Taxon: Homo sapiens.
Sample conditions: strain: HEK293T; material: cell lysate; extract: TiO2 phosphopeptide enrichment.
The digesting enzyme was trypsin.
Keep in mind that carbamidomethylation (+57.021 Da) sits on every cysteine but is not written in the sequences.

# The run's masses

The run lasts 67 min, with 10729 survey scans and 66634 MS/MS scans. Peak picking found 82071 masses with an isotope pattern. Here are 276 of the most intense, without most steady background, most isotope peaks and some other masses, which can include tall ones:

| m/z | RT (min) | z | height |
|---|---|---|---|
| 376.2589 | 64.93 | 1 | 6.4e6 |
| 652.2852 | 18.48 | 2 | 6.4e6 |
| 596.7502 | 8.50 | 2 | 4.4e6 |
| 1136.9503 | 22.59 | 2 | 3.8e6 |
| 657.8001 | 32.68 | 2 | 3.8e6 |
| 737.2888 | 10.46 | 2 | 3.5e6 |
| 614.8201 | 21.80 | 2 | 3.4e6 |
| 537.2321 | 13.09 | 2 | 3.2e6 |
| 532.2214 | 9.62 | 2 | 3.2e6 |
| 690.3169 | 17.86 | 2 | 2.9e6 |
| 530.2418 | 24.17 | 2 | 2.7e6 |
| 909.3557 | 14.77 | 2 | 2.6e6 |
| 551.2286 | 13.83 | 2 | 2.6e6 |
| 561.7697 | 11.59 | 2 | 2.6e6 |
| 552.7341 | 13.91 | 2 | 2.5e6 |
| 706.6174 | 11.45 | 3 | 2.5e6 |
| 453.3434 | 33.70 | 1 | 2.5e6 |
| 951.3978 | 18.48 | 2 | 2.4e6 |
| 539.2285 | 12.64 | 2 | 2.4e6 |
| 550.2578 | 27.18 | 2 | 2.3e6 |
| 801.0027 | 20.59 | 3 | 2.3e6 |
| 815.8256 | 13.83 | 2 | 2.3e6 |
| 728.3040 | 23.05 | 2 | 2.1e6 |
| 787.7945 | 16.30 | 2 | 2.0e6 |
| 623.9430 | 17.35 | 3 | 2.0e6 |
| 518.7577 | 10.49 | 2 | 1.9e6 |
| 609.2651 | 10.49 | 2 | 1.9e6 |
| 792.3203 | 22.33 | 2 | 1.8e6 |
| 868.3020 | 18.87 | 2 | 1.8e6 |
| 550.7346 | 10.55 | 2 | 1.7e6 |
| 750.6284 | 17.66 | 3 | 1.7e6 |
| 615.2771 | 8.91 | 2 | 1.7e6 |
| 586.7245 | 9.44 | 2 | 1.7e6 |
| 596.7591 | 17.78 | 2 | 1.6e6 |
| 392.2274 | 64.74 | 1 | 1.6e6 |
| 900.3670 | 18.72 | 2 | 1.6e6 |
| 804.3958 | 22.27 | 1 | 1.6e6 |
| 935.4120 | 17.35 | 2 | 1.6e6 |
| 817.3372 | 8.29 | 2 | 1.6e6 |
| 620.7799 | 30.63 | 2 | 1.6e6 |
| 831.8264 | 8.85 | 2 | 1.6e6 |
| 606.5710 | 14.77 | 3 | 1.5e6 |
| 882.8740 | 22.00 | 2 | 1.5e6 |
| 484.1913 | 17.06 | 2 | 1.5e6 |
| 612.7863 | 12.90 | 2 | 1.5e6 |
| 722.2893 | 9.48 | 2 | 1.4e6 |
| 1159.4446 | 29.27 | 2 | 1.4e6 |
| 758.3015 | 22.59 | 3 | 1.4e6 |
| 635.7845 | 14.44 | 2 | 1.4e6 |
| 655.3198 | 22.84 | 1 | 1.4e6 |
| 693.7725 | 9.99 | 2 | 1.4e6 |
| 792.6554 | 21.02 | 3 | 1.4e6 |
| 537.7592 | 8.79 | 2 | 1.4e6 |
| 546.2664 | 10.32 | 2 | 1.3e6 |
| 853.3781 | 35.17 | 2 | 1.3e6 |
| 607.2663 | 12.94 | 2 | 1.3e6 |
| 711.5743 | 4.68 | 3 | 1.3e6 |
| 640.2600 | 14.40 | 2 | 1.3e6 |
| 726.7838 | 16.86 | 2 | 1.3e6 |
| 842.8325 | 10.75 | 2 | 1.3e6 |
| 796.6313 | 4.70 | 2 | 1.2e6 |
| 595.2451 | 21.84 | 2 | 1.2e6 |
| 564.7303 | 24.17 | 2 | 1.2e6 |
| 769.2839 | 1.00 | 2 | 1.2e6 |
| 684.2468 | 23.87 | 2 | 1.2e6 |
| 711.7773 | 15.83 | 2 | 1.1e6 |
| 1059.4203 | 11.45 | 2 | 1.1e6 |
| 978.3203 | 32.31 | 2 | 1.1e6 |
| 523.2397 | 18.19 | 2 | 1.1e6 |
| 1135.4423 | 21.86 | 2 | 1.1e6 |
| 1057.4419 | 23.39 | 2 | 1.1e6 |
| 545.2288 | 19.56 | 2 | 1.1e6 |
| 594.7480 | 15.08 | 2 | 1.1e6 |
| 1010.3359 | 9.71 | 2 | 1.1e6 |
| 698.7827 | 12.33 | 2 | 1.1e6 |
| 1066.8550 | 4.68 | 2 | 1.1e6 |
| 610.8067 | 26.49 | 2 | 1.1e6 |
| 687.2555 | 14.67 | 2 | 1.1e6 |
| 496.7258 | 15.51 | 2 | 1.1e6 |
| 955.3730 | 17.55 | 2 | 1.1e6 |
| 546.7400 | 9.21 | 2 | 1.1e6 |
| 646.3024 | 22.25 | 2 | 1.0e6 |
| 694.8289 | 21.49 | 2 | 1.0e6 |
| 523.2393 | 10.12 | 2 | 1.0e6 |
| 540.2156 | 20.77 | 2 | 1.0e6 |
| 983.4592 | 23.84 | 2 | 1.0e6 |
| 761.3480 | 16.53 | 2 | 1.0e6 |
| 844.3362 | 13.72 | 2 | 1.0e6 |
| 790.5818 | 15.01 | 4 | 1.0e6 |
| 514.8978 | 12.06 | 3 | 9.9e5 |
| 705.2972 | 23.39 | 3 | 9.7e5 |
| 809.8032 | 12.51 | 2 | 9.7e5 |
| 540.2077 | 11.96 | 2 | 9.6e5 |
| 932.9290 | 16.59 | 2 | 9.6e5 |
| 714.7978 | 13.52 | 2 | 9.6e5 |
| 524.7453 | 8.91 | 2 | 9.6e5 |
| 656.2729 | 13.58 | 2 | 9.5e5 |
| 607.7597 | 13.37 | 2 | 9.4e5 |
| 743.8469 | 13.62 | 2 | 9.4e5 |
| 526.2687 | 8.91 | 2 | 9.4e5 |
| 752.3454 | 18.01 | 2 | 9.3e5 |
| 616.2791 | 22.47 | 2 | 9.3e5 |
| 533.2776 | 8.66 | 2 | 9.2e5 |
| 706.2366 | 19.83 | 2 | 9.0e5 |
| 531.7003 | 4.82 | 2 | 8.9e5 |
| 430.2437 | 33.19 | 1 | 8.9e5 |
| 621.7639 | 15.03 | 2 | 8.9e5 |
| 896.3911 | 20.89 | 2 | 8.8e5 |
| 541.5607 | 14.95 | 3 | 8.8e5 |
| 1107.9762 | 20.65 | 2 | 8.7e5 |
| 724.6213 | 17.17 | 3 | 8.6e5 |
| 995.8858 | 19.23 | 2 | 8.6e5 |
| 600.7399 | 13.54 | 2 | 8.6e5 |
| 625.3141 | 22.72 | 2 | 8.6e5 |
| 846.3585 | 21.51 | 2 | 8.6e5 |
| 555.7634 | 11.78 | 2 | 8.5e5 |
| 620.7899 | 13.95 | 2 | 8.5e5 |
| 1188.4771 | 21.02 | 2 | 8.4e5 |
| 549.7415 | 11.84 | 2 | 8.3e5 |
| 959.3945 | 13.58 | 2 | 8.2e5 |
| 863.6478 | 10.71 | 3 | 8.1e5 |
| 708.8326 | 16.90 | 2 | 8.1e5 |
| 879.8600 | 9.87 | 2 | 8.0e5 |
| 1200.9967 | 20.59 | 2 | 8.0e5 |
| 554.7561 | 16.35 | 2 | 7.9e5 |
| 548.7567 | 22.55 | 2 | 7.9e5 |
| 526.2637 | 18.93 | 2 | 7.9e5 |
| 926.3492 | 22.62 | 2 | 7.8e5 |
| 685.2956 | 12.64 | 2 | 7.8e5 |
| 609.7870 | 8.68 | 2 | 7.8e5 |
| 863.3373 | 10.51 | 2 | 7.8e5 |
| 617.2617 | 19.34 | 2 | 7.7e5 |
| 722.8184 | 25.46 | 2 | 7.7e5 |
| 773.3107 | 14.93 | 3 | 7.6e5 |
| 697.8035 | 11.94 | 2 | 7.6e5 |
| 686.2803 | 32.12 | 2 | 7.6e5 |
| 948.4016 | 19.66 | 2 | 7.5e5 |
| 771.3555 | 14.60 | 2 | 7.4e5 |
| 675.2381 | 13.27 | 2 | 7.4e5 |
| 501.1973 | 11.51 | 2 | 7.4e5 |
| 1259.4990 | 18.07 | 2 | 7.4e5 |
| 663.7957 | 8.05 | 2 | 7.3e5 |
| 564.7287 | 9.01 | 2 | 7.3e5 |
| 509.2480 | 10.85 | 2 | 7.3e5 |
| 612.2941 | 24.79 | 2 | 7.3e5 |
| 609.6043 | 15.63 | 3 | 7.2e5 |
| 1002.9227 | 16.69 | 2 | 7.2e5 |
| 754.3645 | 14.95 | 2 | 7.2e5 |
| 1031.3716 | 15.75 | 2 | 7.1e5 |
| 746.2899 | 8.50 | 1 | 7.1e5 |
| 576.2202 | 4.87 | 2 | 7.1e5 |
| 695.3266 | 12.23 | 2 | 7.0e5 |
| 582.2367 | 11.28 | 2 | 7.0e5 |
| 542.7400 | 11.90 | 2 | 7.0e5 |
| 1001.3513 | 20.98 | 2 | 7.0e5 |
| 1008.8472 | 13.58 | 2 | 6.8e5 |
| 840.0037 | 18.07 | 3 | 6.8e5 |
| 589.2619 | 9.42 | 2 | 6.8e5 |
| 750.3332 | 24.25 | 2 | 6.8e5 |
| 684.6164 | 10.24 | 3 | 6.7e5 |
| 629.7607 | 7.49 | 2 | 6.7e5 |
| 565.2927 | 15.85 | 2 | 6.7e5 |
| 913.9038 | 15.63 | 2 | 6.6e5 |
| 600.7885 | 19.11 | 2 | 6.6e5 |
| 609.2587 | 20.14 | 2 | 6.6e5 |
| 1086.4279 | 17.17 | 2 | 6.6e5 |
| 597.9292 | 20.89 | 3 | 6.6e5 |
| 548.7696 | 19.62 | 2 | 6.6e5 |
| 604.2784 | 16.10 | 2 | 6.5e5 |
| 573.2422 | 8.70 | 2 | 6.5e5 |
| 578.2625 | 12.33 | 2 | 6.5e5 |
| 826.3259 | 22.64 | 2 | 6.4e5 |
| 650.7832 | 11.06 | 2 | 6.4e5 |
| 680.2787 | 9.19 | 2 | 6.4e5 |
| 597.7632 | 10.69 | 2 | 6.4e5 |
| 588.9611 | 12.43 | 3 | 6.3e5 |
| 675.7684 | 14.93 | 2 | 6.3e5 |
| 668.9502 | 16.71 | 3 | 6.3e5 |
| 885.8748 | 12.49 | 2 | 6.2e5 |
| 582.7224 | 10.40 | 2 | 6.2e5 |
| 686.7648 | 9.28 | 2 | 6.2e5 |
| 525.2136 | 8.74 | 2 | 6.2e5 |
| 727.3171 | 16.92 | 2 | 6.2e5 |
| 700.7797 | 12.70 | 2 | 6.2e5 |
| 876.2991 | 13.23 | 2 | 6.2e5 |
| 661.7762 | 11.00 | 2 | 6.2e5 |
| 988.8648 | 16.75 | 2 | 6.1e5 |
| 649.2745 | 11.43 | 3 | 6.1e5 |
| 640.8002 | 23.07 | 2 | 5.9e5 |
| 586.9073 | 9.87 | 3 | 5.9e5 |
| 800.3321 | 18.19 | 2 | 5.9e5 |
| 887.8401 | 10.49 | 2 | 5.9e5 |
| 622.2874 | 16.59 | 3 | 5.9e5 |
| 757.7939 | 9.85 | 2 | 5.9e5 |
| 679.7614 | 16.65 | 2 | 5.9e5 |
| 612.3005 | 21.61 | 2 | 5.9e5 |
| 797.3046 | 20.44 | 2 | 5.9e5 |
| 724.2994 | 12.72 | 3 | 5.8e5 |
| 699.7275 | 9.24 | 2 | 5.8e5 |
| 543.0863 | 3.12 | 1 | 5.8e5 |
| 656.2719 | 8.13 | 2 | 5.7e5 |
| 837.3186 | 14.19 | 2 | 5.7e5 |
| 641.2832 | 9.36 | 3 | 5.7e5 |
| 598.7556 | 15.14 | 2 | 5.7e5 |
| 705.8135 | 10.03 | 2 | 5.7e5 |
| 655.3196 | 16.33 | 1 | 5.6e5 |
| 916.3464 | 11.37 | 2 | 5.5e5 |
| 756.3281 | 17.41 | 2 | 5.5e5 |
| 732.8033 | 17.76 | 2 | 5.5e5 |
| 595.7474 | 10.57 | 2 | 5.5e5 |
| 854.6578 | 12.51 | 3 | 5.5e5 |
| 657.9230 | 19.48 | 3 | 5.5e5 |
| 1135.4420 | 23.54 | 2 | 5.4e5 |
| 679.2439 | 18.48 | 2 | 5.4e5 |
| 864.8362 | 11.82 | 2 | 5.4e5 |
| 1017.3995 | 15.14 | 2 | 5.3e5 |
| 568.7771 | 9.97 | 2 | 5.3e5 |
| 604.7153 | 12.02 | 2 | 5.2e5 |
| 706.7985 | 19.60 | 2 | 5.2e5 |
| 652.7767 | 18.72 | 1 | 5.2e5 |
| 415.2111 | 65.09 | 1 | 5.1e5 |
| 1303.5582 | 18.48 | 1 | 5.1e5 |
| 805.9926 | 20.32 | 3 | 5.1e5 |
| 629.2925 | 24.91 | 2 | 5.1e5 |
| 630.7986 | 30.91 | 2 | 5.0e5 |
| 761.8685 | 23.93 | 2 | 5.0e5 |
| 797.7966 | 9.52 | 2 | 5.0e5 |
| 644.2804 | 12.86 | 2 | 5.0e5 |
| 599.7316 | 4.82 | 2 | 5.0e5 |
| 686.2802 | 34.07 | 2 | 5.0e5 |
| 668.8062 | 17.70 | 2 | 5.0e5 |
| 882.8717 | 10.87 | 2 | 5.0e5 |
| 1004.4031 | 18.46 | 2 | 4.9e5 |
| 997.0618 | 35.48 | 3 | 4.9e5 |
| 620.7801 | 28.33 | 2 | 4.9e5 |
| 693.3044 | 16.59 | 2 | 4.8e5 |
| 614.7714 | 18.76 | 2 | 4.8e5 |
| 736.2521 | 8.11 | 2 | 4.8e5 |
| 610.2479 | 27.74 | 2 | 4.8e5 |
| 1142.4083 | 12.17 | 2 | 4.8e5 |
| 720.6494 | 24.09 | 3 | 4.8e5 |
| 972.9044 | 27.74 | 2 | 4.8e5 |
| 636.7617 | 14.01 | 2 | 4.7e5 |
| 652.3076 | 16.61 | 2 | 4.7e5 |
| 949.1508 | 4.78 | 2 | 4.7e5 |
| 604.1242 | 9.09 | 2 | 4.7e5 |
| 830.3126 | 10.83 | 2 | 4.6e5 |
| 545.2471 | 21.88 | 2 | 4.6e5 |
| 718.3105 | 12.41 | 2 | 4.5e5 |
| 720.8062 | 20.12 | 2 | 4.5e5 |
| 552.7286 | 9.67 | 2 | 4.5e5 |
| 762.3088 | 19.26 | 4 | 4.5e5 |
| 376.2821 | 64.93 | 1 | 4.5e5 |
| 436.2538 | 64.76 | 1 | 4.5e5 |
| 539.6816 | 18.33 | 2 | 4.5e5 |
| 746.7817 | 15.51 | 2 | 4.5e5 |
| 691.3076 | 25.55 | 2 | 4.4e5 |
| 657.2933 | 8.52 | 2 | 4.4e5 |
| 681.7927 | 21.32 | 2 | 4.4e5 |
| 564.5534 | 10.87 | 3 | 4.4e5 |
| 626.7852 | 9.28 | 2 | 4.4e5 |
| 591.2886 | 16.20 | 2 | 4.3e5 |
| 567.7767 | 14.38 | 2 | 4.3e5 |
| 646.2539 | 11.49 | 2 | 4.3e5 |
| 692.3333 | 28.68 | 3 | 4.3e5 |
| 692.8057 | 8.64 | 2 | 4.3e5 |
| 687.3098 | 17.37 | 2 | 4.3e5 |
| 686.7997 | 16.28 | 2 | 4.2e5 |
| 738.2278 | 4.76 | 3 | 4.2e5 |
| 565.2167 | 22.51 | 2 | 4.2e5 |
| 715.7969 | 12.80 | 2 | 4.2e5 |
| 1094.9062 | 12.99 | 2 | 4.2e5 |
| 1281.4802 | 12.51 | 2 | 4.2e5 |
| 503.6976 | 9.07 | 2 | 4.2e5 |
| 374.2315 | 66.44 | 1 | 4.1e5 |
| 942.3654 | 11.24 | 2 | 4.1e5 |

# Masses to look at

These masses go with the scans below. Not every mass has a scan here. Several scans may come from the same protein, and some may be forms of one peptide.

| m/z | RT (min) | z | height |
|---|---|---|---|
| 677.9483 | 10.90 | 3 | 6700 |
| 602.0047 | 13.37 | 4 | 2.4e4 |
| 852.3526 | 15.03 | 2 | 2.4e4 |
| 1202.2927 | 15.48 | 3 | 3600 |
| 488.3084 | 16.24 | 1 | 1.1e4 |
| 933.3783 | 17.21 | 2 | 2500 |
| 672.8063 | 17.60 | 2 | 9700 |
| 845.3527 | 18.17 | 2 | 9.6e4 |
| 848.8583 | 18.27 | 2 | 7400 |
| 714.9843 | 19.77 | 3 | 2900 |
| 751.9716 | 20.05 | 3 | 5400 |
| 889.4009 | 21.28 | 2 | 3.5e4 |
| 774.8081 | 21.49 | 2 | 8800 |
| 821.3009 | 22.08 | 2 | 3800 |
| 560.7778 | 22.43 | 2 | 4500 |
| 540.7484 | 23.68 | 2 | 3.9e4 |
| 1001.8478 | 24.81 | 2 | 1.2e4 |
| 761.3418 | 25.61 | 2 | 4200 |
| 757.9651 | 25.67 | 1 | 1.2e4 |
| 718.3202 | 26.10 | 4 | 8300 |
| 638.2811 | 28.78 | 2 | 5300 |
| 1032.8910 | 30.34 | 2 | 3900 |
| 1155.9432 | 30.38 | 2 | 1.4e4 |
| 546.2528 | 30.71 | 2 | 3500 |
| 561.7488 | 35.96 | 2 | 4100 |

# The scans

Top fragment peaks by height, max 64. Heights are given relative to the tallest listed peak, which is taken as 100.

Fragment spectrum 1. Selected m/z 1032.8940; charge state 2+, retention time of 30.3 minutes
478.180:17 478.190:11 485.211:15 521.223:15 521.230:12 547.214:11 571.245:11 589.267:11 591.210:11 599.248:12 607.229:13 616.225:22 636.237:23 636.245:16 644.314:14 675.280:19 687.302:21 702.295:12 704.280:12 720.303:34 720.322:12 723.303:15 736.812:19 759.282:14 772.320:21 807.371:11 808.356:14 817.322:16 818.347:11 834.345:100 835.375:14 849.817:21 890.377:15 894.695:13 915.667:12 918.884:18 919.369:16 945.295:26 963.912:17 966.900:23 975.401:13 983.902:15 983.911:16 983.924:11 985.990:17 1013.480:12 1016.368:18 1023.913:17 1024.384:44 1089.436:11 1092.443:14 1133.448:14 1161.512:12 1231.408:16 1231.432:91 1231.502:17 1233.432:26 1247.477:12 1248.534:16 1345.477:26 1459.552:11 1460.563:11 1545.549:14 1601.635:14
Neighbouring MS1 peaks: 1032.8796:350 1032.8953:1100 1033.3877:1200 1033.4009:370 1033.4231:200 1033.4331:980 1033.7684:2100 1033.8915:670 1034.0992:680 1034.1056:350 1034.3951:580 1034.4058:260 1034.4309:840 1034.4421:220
Peptide: MSMQELNPETS(+79.97)TDCDAR, toss-up; else MSMQELNPET(+79.97)STDCDAR, long shot; else MSMQELNPETST(+79.97)DCDAR, long shot
From: RecQ-like DNA helicase BLM (BLM, P54132)
Peak assignments under the best match: b4 at 478.180, y4 at 521.223, b5 at 607.229, y10(2+) at 616.225, y5 at 636.237, b6-H2O at 702.295, b6 at 720.303, b7-NH3 at 817.322, b7 at 834.345, y14-NH3(2+) at 849.817, p-H3PO4(2+) at 983.902, p-NH3(2+) at 1024.384, y10-H3PO4 at 1133.448, b10 at 1161.512, y10 at 1231.432, y11-H3PO4 at 1247.477, y11 at 1345.477

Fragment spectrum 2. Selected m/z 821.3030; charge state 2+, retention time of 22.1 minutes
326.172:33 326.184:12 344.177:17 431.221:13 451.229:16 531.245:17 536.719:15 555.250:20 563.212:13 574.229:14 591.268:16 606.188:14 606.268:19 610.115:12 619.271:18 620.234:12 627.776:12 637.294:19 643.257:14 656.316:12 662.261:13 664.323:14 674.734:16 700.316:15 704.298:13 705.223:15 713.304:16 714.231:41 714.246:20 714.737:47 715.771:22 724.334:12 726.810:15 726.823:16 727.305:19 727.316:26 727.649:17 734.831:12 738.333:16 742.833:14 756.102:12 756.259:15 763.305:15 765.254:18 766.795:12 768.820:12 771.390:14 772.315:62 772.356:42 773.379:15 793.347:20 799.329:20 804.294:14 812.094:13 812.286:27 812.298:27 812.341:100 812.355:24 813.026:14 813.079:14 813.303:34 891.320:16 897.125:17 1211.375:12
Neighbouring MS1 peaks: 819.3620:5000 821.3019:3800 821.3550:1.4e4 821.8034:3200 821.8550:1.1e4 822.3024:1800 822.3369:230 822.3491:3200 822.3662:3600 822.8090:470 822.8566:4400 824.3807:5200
Peptide: LTESCCS(+79.97)SDAFER, toss-up; else LTESCCSS(+79.97)DAFER, toss-up
From: TATA element modulatory factor (TMF1, P82094)
Peak assignments under the best match: b3-H2O at 326.172, b3 at 344.177, b4 at 431.221, y3 at 451.229, y9(2+) at 606.188, y5-H2O at 619.271, y5 at 637.294, y11-H2O(2+) at 705.223, y11(2+) at 714.231, y11(2+) M+1 at 714.737, y12-H3PO4(2+) at 715.771, y6 at 724.334, y12-NH3(2+) at 756.259, p-H3PO4(2+) at 772.315, y7-H3PO4 at 793.347, p-H2O(2+) at 812.298, y7 at 891.320, y9 at 1211.375

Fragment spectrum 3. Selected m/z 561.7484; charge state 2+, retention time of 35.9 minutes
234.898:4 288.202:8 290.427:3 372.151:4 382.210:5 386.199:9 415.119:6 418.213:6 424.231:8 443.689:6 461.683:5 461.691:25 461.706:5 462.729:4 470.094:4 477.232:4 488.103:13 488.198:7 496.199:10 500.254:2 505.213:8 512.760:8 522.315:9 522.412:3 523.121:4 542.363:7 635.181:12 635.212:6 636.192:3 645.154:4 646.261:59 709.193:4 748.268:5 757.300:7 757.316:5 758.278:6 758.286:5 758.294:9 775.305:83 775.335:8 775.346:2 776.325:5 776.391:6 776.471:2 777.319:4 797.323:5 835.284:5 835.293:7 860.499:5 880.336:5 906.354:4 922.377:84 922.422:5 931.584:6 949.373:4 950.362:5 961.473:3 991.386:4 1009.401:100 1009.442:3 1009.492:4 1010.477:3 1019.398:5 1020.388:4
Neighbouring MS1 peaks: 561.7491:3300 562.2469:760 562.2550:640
Peptide: ISFEY(+79.97)DLR, near certain
From: Cell division control protein 45 homolog (CDC45, O75419)
Peak assignments: y2 at 288.202, y3-NH3 at 386.199, y6(2+) at 461.691, b4 at 477.232, y7-H2O(2+) at 496.199, y7(2+) at 505.213, p-H3PO4(2+) at 512.760, y4 at 646.261, y5-H2O at 757.300, y5-NH3 at 758.278, y5 at 775.305, b6 at 835.293, y6 at 922.377, y7-H2O at 991.386, y7 at 1009.401

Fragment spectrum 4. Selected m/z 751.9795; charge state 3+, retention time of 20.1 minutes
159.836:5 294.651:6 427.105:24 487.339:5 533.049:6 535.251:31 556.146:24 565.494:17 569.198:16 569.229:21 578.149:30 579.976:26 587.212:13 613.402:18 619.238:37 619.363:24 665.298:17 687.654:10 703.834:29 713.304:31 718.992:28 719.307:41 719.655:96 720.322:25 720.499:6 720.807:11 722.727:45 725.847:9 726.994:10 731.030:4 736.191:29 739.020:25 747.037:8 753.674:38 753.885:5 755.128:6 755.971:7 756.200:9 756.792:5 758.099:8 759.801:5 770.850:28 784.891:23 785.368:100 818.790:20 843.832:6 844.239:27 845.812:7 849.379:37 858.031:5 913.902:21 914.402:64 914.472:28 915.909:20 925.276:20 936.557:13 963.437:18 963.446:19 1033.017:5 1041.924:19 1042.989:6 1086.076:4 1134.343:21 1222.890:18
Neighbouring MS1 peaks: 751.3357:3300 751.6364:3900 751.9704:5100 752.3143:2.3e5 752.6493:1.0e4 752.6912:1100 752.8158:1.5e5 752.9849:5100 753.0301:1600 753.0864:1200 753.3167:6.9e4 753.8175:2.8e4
Peptide: not identified

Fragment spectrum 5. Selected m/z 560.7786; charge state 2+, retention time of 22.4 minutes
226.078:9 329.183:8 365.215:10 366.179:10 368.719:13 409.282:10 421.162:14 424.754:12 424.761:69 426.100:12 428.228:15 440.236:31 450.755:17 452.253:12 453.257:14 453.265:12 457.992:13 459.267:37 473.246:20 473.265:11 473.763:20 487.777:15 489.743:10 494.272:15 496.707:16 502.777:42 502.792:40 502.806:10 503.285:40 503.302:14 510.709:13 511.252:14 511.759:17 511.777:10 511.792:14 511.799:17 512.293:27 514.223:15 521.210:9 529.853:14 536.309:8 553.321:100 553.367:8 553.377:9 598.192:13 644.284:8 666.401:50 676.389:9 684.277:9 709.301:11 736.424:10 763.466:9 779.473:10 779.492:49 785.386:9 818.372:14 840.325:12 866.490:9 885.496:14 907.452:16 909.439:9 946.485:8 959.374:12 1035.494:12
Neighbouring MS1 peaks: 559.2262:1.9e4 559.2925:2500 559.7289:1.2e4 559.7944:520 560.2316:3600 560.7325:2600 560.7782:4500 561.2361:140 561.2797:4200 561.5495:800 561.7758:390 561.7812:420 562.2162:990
Peptide: SSS(+79.97)LIIHQR, very likely
From: Zinc finger protein 391 (ZNF391, Q9UJN7) (or a close relative)
Peak assignments: y7-H3PO4(2+) at 424.761, y3 at 440.236, p-H3PO4(2+) at 511.792, y4 at 553.321, y5 at 666.401, y6 at 779.492, b7 at 818.372, y7 at 946.485

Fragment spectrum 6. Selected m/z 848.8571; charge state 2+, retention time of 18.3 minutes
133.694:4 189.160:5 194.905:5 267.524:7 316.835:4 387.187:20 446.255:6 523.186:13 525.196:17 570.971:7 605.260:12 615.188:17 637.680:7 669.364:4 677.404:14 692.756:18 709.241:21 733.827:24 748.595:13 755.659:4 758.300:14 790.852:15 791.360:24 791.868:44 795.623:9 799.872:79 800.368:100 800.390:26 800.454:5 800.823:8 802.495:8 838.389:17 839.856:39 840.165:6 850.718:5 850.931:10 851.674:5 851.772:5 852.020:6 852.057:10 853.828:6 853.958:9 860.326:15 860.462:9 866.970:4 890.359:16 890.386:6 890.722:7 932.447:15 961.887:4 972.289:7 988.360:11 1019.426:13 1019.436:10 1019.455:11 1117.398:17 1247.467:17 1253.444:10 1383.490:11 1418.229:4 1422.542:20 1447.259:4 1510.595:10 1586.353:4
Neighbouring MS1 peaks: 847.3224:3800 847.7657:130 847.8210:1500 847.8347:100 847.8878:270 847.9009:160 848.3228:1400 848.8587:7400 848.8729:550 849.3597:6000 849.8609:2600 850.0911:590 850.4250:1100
Peptide: LSLHEEEGS(+79.97)SGSEQK, long shot; else LSLHEEEGSSGS(+79.97)EQK, long shot; else LSLHEEEGSS(+79.97)GSEQK, long shot
From: Isoform 2 of Ankyrin-3 (ANK3, Q12955-4) (or a close relative)
Peak assignments under the best match: y3-NH3 at 387.187, p-H3PO4(2+) at 799.872, p-H3PO4(2+) M+1 at 800.368, b7 at 838.389, p-H2O(2+) at 839.856, y9-H3PO4 at 890.386, y9 at 988.360, y10-H3PO4 at 1019.426, y10 at 1117.398, y12 at 1383.490, b13 at 1422.542

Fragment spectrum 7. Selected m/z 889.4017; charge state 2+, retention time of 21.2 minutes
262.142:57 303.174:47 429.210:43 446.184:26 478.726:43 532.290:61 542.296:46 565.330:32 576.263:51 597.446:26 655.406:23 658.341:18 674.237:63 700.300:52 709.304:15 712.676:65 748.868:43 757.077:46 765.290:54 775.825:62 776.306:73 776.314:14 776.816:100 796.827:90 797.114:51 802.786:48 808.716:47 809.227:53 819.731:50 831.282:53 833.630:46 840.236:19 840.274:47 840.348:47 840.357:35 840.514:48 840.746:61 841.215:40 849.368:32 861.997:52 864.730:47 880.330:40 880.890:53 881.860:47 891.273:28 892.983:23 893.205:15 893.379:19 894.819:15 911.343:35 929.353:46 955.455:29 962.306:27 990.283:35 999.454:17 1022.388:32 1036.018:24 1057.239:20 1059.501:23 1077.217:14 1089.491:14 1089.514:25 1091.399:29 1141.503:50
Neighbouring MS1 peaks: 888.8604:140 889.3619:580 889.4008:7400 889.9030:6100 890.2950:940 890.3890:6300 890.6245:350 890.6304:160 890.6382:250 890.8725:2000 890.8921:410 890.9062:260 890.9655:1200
Peptide: no confident match

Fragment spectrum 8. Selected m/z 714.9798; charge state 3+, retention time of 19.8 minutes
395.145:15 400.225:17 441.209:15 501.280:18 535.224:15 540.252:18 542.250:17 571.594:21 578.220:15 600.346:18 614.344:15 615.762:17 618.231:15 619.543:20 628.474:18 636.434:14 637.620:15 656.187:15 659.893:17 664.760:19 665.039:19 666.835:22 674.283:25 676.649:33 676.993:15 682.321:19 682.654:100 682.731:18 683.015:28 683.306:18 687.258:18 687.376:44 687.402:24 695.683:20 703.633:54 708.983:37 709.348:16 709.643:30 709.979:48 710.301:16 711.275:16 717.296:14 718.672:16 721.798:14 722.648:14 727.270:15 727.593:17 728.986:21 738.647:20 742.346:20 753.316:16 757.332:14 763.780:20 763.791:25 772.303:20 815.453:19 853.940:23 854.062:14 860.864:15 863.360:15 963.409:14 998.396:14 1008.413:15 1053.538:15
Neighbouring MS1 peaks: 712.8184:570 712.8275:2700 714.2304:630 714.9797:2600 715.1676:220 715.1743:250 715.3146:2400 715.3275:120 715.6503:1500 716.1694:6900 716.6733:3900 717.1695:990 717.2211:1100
Peptide: unidentified

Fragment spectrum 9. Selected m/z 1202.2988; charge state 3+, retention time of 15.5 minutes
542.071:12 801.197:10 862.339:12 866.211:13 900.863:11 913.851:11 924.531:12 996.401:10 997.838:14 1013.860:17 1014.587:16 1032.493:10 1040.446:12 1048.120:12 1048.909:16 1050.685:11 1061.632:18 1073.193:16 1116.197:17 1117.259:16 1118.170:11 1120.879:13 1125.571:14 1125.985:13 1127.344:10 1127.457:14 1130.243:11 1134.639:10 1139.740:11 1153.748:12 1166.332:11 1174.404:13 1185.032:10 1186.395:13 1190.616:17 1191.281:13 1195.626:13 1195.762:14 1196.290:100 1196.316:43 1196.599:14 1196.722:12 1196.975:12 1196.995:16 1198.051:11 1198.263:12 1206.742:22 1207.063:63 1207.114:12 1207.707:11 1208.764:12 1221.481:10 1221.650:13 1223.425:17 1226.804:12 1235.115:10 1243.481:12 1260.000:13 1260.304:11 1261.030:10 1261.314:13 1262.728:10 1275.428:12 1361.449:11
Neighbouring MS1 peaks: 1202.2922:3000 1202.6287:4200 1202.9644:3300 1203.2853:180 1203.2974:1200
Peptide: unknown

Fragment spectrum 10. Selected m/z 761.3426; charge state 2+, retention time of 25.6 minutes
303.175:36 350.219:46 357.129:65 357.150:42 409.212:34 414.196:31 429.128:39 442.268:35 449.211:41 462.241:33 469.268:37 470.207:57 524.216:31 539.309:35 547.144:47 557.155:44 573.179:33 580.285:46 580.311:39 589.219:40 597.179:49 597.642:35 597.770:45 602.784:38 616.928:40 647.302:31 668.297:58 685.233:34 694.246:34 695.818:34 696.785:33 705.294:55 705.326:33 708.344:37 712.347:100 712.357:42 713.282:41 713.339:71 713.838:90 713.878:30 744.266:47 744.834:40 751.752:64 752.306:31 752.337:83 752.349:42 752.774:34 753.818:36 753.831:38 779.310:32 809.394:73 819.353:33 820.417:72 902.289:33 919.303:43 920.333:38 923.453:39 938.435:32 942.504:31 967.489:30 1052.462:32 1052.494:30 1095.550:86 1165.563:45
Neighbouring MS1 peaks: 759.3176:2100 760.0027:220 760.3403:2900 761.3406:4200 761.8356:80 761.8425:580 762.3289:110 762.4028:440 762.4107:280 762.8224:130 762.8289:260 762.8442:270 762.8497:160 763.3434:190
Peptide: IY(+79.97)LNETQNYQR, near certain
From: Zinc finger protein 235 (ZNF235, Q14590)
Peak assignments: y2 at 303.175, y3-NH3 at 449.211, b3 at 470.207, y4 at 580.285, y5 at 708.344, p-H3PO4(2+) at 712.347, p-H2O(2+) at 752.337, y6 at 809.394, y7 at 938.435, y9 at 1165.563

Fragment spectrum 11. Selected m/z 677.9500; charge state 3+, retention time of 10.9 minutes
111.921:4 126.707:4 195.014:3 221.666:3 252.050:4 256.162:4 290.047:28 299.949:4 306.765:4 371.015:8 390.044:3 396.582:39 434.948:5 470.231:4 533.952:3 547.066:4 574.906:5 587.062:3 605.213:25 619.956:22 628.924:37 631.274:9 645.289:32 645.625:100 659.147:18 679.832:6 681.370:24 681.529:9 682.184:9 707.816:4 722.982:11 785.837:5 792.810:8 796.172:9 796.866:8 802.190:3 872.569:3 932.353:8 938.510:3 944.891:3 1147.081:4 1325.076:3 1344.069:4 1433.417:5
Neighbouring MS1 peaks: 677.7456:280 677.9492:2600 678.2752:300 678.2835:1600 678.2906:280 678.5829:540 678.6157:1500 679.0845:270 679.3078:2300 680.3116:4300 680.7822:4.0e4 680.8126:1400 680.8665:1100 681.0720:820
Peptide: unidentified

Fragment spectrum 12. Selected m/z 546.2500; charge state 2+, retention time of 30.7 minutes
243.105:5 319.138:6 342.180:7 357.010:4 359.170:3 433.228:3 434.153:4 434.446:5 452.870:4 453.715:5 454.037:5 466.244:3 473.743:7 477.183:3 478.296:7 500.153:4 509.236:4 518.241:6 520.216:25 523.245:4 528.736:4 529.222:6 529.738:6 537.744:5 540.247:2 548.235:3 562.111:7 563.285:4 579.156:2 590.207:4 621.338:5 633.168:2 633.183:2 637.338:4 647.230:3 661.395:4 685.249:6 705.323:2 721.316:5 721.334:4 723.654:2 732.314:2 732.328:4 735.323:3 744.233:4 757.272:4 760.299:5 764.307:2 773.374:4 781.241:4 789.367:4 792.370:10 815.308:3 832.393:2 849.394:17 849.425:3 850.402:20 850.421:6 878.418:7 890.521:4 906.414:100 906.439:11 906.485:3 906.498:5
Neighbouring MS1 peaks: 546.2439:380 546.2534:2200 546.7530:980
Peptide: GQGGAY(+79.97)AFLK, near certain
From: Putative RNA-binding protein 15B (RBM15B, Q8NDT2)
Peak assignments: y8(2+) at 453.715, p-NH3(2+) at 537.744, y5 at 721.334, y6 at 792.370, y7 at 849.394, y8 at 906.414

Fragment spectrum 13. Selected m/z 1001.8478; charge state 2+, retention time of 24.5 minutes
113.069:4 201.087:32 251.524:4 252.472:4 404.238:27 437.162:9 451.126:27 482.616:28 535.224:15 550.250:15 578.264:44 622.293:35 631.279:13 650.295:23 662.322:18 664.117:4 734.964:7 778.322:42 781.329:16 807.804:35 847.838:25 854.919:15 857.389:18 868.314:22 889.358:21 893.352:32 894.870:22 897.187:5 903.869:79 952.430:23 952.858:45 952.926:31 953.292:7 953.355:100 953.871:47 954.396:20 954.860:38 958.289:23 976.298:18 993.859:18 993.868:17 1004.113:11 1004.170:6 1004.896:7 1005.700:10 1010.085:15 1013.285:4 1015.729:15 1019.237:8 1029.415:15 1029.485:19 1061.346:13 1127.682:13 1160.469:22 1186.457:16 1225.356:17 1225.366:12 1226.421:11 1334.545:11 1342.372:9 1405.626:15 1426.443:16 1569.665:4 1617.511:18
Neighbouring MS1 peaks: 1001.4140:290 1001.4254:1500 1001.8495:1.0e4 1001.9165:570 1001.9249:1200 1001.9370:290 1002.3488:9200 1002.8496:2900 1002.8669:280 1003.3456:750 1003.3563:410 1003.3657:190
Peptide: IGDEYAEDS(+79.97)S(+79.97)DEEDIR, very likely
From: Ribosome biogenesis protein BOP1 (BOP1, Q14137)
Peak assignments: b6-H2O at 631.279, b7 at 778.322, b8 at 893.352, p-H3PO4(2+) at 952.858, p-H3PO4(2+) M+1 at 953.355, y9 at 1225.366, b11 at 1342.372, b14-H3PO4 at 1617.511

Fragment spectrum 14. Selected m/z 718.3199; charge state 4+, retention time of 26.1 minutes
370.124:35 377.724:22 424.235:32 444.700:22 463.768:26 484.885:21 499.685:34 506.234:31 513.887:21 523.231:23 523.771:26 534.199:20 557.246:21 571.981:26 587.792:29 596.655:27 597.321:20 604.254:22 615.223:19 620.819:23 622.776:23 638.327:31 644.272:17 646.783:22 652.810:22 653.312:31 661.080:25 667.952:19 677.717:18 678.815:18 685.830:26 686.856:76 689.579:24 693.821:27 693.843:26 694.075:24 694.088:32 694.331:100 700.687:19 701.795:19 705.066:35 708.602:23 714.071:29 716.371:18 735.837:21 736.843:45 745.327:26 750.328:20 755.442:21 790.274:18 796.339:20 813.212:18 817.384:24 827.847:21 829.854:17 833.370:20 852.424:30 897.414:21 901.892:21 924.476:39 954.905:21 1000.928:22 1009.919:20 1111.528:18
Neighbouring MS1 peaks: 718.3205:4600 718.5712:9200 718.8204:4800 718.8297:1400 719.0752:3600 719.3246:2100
Peptide: HIKEEPLS(+79.97)EEEPCTSTAIAS(+79.97)PEKK, likely; else HIKEEPLSEEEPCT(+79.97)STAIAS(+79.97)PEKK, long shot; else HIKEEPLSEEEPCTS(+79.97)TAIAS(+79.97)PEKK, long shot
From: Nucleolar protein 58 (NOP58, Q9Y2X3)
Peak assignments under the best match: y7-H3PO4(2+) at 377.724, b7(2+) at 424.235, y9-H3PO4(2+) at 463.768, b10-H3PO4(2+) at 587.792, p-H3PO4(4+) at 693.821, p-H3PO4(4+) M+1 at 694.075, p-NH3(4+) at 714.071, b6-H2O at 716.371, y19(3+) at 745.327, b13(2+) at 829.854, y7 at 852.424, b17-H2O(2+) at 1000.928, b17(2+) at 1009.919, y10 at 1111.528

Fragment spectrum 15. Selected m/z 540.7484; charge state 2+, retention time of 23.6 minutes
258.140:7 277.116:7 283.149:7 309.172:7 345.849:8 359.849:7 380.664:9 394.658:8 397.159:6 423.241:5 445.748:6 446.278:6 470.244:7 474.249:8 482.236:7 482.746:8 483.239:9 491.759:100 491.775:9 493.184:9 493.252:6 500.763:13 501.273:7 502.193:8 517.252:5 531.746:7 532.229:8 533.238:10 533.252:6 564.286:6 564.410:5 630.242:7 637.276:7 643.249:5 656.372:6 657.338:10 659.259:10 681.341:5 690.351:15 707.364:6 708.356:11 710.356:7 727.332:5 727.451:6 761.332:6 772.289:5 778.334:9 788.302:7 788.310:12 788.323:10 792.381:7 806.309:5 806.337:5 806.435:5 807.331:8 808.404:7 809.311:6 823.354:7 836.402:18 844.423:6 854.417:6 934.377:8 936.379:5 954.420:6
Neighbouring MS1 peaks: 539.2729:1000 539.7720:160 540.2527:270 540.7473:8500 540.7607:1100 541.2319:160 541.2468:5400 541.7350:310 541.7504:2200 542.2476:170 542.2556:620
Peptide: RTS(+79.97)FSFQK, toss-up; else RT(+79.97)SFSFQK, long shot; else RTSFS(+79.97)FQK, long shot
From: Target of rapamycin complex 2 subunit MAPKAP1 (MAPKAP1, Q9BPZ7)
Peak assignments under the best match: y2-NH3 at 258.140, b6-H2O(2+) at 394.658, a3 at 397.159, b4-H3PO4 at 474.249, p-H3PO4(2+) at 491.759, p-H2O(2+) at 531.746, p-NH3(2+) at 532.229, b5 at 659.259, b6-H3PO4 at 708.356, a6 at 778.334, b6-H2O at 788.310, y6-NH3 at 806.309, b6 at 806.337, y6 at 823.354, b7-H3PO4 at 836.402, b7 at 934.377

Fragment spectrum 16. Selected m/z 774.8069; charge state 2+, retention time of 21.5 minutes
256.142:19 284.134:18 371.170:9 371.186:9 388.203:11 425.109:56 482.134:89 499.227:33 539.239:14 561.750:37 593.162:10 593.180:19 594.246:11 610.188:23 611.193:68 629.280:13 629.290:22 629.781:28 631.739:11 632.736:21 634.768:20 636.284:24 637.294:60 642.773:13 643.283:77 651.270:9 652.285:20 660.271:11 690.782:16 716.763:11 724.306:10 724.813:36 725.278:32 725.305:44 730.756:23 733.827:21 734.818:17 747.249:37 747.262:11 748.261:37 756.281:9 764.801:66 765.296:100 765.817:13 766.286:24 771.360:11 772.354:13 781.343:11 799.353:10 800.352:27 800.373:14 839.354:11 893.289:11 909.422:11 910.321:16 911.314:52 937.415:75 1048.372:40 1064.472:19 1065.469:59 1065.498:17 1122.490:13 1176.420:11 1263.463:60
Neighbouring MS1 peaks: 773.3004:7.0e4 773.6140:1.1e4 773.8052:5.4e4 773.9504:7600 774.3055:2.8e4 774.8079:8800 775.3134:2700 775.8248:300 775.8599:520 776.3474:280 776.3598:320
Peptide: no peptide assigned

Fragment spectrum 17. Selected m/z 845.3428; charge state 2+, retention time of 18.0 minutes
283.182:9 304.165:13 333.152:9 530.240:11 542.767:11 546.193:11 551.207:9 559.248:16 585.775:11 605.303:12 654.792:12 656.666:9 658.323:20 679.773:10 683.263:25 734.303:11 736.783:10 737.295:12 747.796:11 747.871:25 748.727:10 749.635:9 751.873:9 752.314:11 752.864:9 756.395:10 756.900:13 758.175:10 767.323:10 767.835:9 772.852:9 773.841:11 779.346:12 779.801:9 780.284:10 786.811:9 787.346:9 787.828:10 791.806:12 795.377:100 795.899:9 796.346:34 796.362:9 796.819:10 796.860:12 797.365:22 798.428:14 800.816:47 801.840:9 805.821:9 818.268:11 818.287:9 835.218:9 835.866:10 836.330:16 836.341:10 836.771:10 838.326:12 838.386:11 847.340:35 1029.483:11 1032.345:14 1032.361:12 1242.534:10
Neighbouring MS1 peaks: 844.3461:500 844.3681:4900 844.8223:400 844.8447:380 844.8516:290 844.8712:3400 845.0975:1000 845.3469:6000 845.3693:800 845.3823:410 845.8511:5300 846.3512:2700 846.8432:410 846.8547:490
Peptide: KPDSMVT(+79.97)NSSTENEA, toss-up; else KPDSMVTNS(+79.97)STENEA, long shot; else KPDSMVTNSS(+79.97)TENEA, long shot
From: Cytoplasmic dynein 1 light intermediate chain 2 (DYNC1LI2, O43237)
Peak assignments under the best match: b5 at 559.248, b6 at 658.323, y7 at 737.295, b14-H2O(2+) at 791.806, p-H3PO4(2+) at 796.346, b14(2+) at 800.816, p-H2O(2+) at 836.330, b10-H3PO4 at 1029.483, y9 at 1032.345

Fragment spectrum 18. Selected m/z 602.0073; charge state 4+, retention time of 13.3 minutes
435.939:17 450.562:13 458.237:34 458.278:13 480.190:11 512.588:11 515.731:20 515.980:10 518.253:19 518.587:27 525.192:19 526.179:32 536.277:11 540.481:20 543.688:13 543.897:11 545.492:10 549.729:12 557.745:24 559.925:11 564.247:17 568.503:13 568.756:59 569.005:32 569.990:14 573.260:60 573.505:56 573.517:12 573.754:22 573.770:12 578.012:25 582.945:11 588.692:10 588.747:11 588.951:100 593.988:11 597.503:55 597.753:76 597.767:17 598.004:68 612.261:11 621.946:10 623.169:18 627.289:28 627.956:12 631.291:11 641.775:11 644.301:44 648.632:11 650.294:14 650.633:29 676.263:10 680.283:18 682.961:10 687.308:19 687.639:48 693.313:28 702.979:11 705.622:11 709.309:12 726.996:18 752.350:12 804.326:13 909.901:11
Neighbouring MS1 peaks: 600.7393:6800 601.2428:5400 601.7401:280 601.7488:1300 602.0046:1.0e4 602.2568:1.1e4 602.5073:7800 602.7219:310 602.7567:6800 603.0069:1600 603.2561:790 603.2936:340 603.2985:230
Peptide: QTES(+79.97)DPDADRTTLNHADHSSK, toss-up; else QT(+79.97)ESDPDADRTTLNHADHSSK, long shot; else QTESDPDADRTT(+79.97)LNHADHSSK, long shot; else QTESDPDADRT(+79.97)TLNHADHSSK, long shot
From: EH domain-binding protein 1 (EHBP1, Q8NDI1)
Peak assignments under the best match: y4 at 458.237, y14(3+) at 518.253, y14(3+) M+1 at 518.587, y20(4+) at 569.990, y5 at 573.260, y16(3+) at 588.951, p-H2O(4+) at 597.503, p-NH3(4+) at 597.753, p-NH3(4+) M+1 at 598.004, b5-H2O at 623.169, y17(3+) at 627.289, y6 at 644.301, y18(3+) at 682.961, b14-NH3(2+) at 804.326

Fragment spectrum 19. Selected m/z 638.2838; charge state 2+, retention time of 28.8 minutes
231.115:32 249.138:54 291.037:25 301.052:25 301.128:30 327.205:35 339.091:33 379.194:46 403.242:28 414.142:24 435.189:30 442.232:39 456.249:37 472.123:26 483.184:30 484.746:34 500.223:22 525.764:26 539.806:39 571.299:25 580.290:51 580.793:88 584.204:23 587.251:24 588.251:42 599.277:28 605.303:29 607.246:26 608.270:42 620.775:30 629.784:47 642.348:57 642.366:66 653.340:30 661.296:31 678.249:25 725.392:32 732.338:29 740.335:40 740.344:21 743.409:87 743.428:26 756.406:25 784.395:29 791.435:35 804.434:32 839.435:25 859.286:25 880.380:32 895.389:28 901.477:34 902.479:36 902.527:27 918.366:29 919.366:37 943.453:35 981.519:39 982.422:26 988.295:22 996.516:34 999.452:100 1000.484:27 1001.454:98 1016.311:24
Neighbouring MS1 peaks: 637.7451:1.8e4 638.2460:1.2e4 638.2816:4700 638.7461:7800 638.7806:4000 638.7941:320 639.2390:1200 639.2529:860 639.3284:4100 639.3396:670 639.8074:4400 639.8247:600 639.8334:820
Peptide: FEGTTS(+79.97)LGEVR, very likely
From: Vacuolar protein sorting-associated protein 26B (VPS26B, Q4G0F5)
Peak assignments: b4 at 435.189, y4-H2O at 442.232, int(TTS(+79.97)L) at 483.184, y9(2+) at 500.223, p-NH3(2+) at 629.784, y6-H3PO4 at 642.348, y6 at 740.335, y7-H3PO4 at 743.409, y9-H3PO4 at 901.477, y9-H3PO4 M+1 at 902.479, y9-NH3 at 982.422, y9 at 999.452

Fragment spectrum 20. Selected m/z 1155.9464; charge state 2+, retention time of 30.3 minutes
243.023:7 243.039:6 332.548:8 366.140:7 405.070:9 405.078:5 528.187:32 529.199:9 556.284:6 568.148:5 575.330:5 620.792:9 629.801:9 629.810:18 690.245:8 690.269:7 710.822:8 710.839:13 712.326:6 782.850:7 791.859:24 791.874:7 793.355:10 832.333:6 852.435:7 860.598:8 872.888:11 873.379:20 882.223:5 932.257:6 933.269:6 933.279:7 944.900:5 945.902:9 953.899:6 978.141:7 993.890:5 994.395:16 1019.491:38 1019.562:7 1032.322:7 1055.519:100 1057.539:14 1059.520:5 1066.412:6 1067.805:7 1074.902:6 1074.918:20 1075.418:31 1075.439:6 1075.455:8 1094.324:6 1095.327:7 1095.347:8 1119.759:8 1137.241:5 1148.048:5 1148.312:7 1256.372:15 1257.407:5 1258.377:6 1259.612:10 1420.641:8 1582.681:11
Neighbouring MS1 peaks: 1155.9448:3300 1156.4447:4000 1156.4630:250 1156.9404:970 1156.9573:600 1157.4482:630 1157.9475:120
Peptide: none found

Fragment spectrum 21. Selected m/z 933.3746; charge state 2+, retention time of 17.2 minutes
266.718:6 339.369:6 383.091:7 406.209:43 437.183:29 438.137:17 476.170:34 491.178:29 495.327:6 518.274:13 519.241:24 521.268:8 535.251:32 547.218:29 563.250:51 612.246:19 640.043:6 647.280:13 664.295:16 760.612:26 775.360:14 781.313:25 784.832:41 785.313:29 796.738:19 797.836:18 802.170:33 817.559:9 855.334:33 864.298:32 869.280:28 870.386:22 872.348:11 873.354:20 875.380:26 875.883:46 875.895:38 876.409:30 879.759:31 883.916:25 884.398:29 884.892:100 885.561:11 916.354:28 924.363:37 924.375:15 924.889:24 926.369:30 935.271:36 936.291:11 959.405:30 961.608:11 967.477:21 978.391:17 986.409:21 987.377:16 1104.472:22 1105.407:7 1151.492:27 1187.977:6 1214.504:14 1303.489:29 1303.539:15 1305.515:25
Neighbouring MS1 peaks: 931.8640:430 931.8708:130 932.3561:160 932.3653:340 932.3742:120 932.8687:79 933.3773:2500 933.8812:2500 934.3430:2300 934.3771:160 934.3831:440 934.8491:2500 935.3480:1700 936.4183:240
Peptide: VGNYETDTNSS(+79.97)VDQEK, likely; else VGNYETDTNS(+79.97)SVDQEK, long shot
From: EH domain-binding protein 1 (EHBP1, Q8NDI1)
Peak assignments under the best match: y4 at 519.241, a5 at 535.251, b5 at 563.250, b6-NH3 at 647.280, b6 at 664.295, y6 at 785.313, y14(2+) at 855.334, y7 at 872.348, p-H3PO4(2+) at 884.398, p-H2O(2+) at 924.375, y10-H3PO4 at 1104.472

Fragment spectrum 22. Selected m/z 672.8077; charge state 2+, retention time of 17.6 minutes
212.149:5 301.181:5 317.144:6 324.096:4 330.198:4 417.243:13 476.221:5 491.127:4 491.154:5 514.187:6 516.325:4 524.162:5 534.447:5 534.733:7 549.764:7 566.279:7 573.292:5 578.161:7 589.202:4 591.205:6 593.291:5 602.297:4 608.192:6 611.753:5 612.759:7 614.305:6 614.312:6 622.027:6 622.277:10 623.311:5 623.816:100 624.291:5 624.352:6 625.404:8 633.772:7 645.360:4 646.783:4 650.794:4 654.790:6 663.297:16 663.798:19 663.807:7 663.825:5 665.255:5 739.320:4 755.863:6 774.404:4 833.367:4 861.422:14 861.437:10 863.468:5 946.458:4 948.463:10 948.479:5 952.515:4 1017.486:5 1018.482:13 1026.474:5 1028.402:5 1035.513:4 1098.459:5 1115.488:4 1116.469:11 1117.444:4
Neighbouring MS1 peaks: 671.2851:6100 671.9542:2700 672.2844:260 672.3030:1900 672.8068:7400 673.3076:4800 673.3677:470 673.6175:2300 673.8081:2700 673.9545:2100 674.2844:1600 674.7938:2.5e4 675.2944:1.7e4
Peptide: TKS(+79.97)SSEEVLER, likely; else T(+79.97)KSSSEEVLER, long shot; else TKSS(+79.97)SEEVLER, long shot
From: Sodium/hydrogen exchanger 7 (SLC9A7, Q96T83)
Peak assignments under the best match: y3 at 417.243, y10-H3PO4(2+) at 573.292, y10(2+) at 622.277, p-H3PO4(2+) at 623.816, y5 at 645.360, p-H2O(2+) at 663.798, y6 at 774.404, y7 at 861.437, y8 at 948.463, y9-H3PO4 at 1017.486

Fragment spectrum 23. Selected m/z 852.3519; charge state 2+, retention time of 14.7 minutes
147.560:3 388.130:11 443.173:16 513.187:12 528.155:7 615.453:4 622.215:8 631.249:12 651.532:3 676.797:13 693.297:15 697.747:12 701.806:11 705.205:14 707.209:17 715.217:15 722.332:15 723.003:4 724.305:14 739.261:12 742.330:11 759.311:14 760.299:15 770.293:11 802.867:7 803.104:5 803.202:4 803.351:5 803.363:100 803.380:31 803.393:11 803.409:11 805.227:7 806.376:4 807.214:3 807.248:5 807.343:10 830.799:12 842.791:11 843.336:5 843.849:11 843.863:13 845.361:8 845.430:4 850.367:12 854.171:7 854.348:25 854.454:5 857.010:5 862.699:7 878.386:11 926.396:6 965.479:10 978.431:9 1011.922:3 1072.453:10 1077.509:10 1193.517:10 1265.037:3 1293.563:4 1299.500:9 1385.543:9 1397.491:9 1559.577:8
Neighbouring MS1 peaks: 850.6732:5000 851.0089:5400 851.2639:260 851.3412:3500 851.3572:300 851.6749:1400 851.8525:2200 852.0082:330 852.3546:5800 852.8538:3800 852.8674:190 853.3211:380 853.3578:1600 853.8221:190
Peptide: S(+79.97)VSGTDVQEECREK, likely; else SVS(+79.97)GTDVQEECREK, long shot; else SVSGT(+79.97)DVQEECREK, long shot
From: Nuclear autoantigenic sperm protein (NASP, P49321)
Peak assignments under the best match: b13-H2O(2+) at 770.293, p-H3PO4(2+) at 803.363, p-H2O(2+) at 843.336, p-NH3(2+) at 843.849, y6 at 850.367, y7 at 978.431, y8 at 1077.509, y10 at 1293.563

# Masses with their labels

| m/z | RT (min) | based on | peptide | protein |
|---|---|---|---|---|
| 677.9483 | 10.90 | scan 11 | unknown | - |
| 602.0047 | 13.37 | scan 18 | QTES(+79.97)DPDADRTTLNHADHSSK (site uncertain) | EHBP1 |
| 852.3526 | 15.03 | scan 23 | S(+79.97)VSGTDVQEECREK (site uncertain) | NASP |
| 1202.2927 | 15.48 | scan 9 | unknown | - |
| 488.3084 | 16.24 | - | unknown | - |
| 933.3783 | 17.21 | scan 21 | VGNYETDTNSS(+79.97)VDQEK (site uncertain) | EHBP1 |
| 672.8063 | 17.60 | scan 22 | TKS(+79.97)SSEEVLER (site uncertain) | SLC9A7 |
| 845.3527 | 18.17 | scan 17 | KPDSMVT(+79.97)NSSTENEA (site uncertain) | DYNC1LI2 |
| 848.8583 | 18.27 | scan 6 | LSLHEEEGS(+79.97)SGSEQK (site uncertain) | ANK3 (or a close relative) |
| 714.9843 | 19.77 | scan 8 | unknown | - |
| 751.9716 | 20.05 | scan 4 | unknown | - |
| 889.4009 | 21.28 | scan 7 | unknown | - |
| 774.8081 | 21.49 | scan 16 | unknown | - |
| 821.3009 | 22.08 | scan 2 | LTESCCS(+79.97)SDAFER (site uncertain) | TMF1 |
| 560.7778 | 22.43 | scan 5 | SSS(+79.97)LIIHQR | ZNF391 (or a close relative) |
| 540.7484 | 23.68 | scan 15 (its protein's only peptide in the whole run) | RTS(+79.97)FSFQK (site uncertain) | MAPKAP1 (rests on one peptide) |
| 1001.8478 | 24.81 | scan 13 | IGDEYAEDS(+79.97)S(+79.97)DEEDIR | BOP1 |
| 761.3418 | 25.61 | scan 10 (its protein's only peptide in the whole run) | IY(+79.97)LNETQNYQR | ZNF235 (rests on one peptide) |
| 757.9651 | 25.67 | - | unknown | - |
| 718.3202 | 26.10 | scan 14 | HIKEEPLS(+79.97)EEEPCTSTAIAS(+79.97)PEKK (site uncertain) | NOP58 |
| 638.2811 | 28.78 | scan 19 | FEGTTS(+79.97)LGEVR | VPS26B |
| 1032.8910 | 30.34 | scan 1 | MSMQELNPETS(+79.97)TDCDAR (site uncertain) | BLM |
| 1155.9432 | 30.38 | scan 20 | unknown | - |
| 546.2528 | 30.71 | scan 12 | GQGGAY(+79.97)AFLK | RBM15B |
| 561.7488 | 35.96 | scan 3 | ISFEY(+79.97)DLR | CDC45 |

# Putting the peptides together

- Scans 18 and 21: 2 peptides of EH domain-binding protein 1 (EHBP1, Q8NDI1). These scans cover residues 568-583 and 784-804 of its 1231 residues.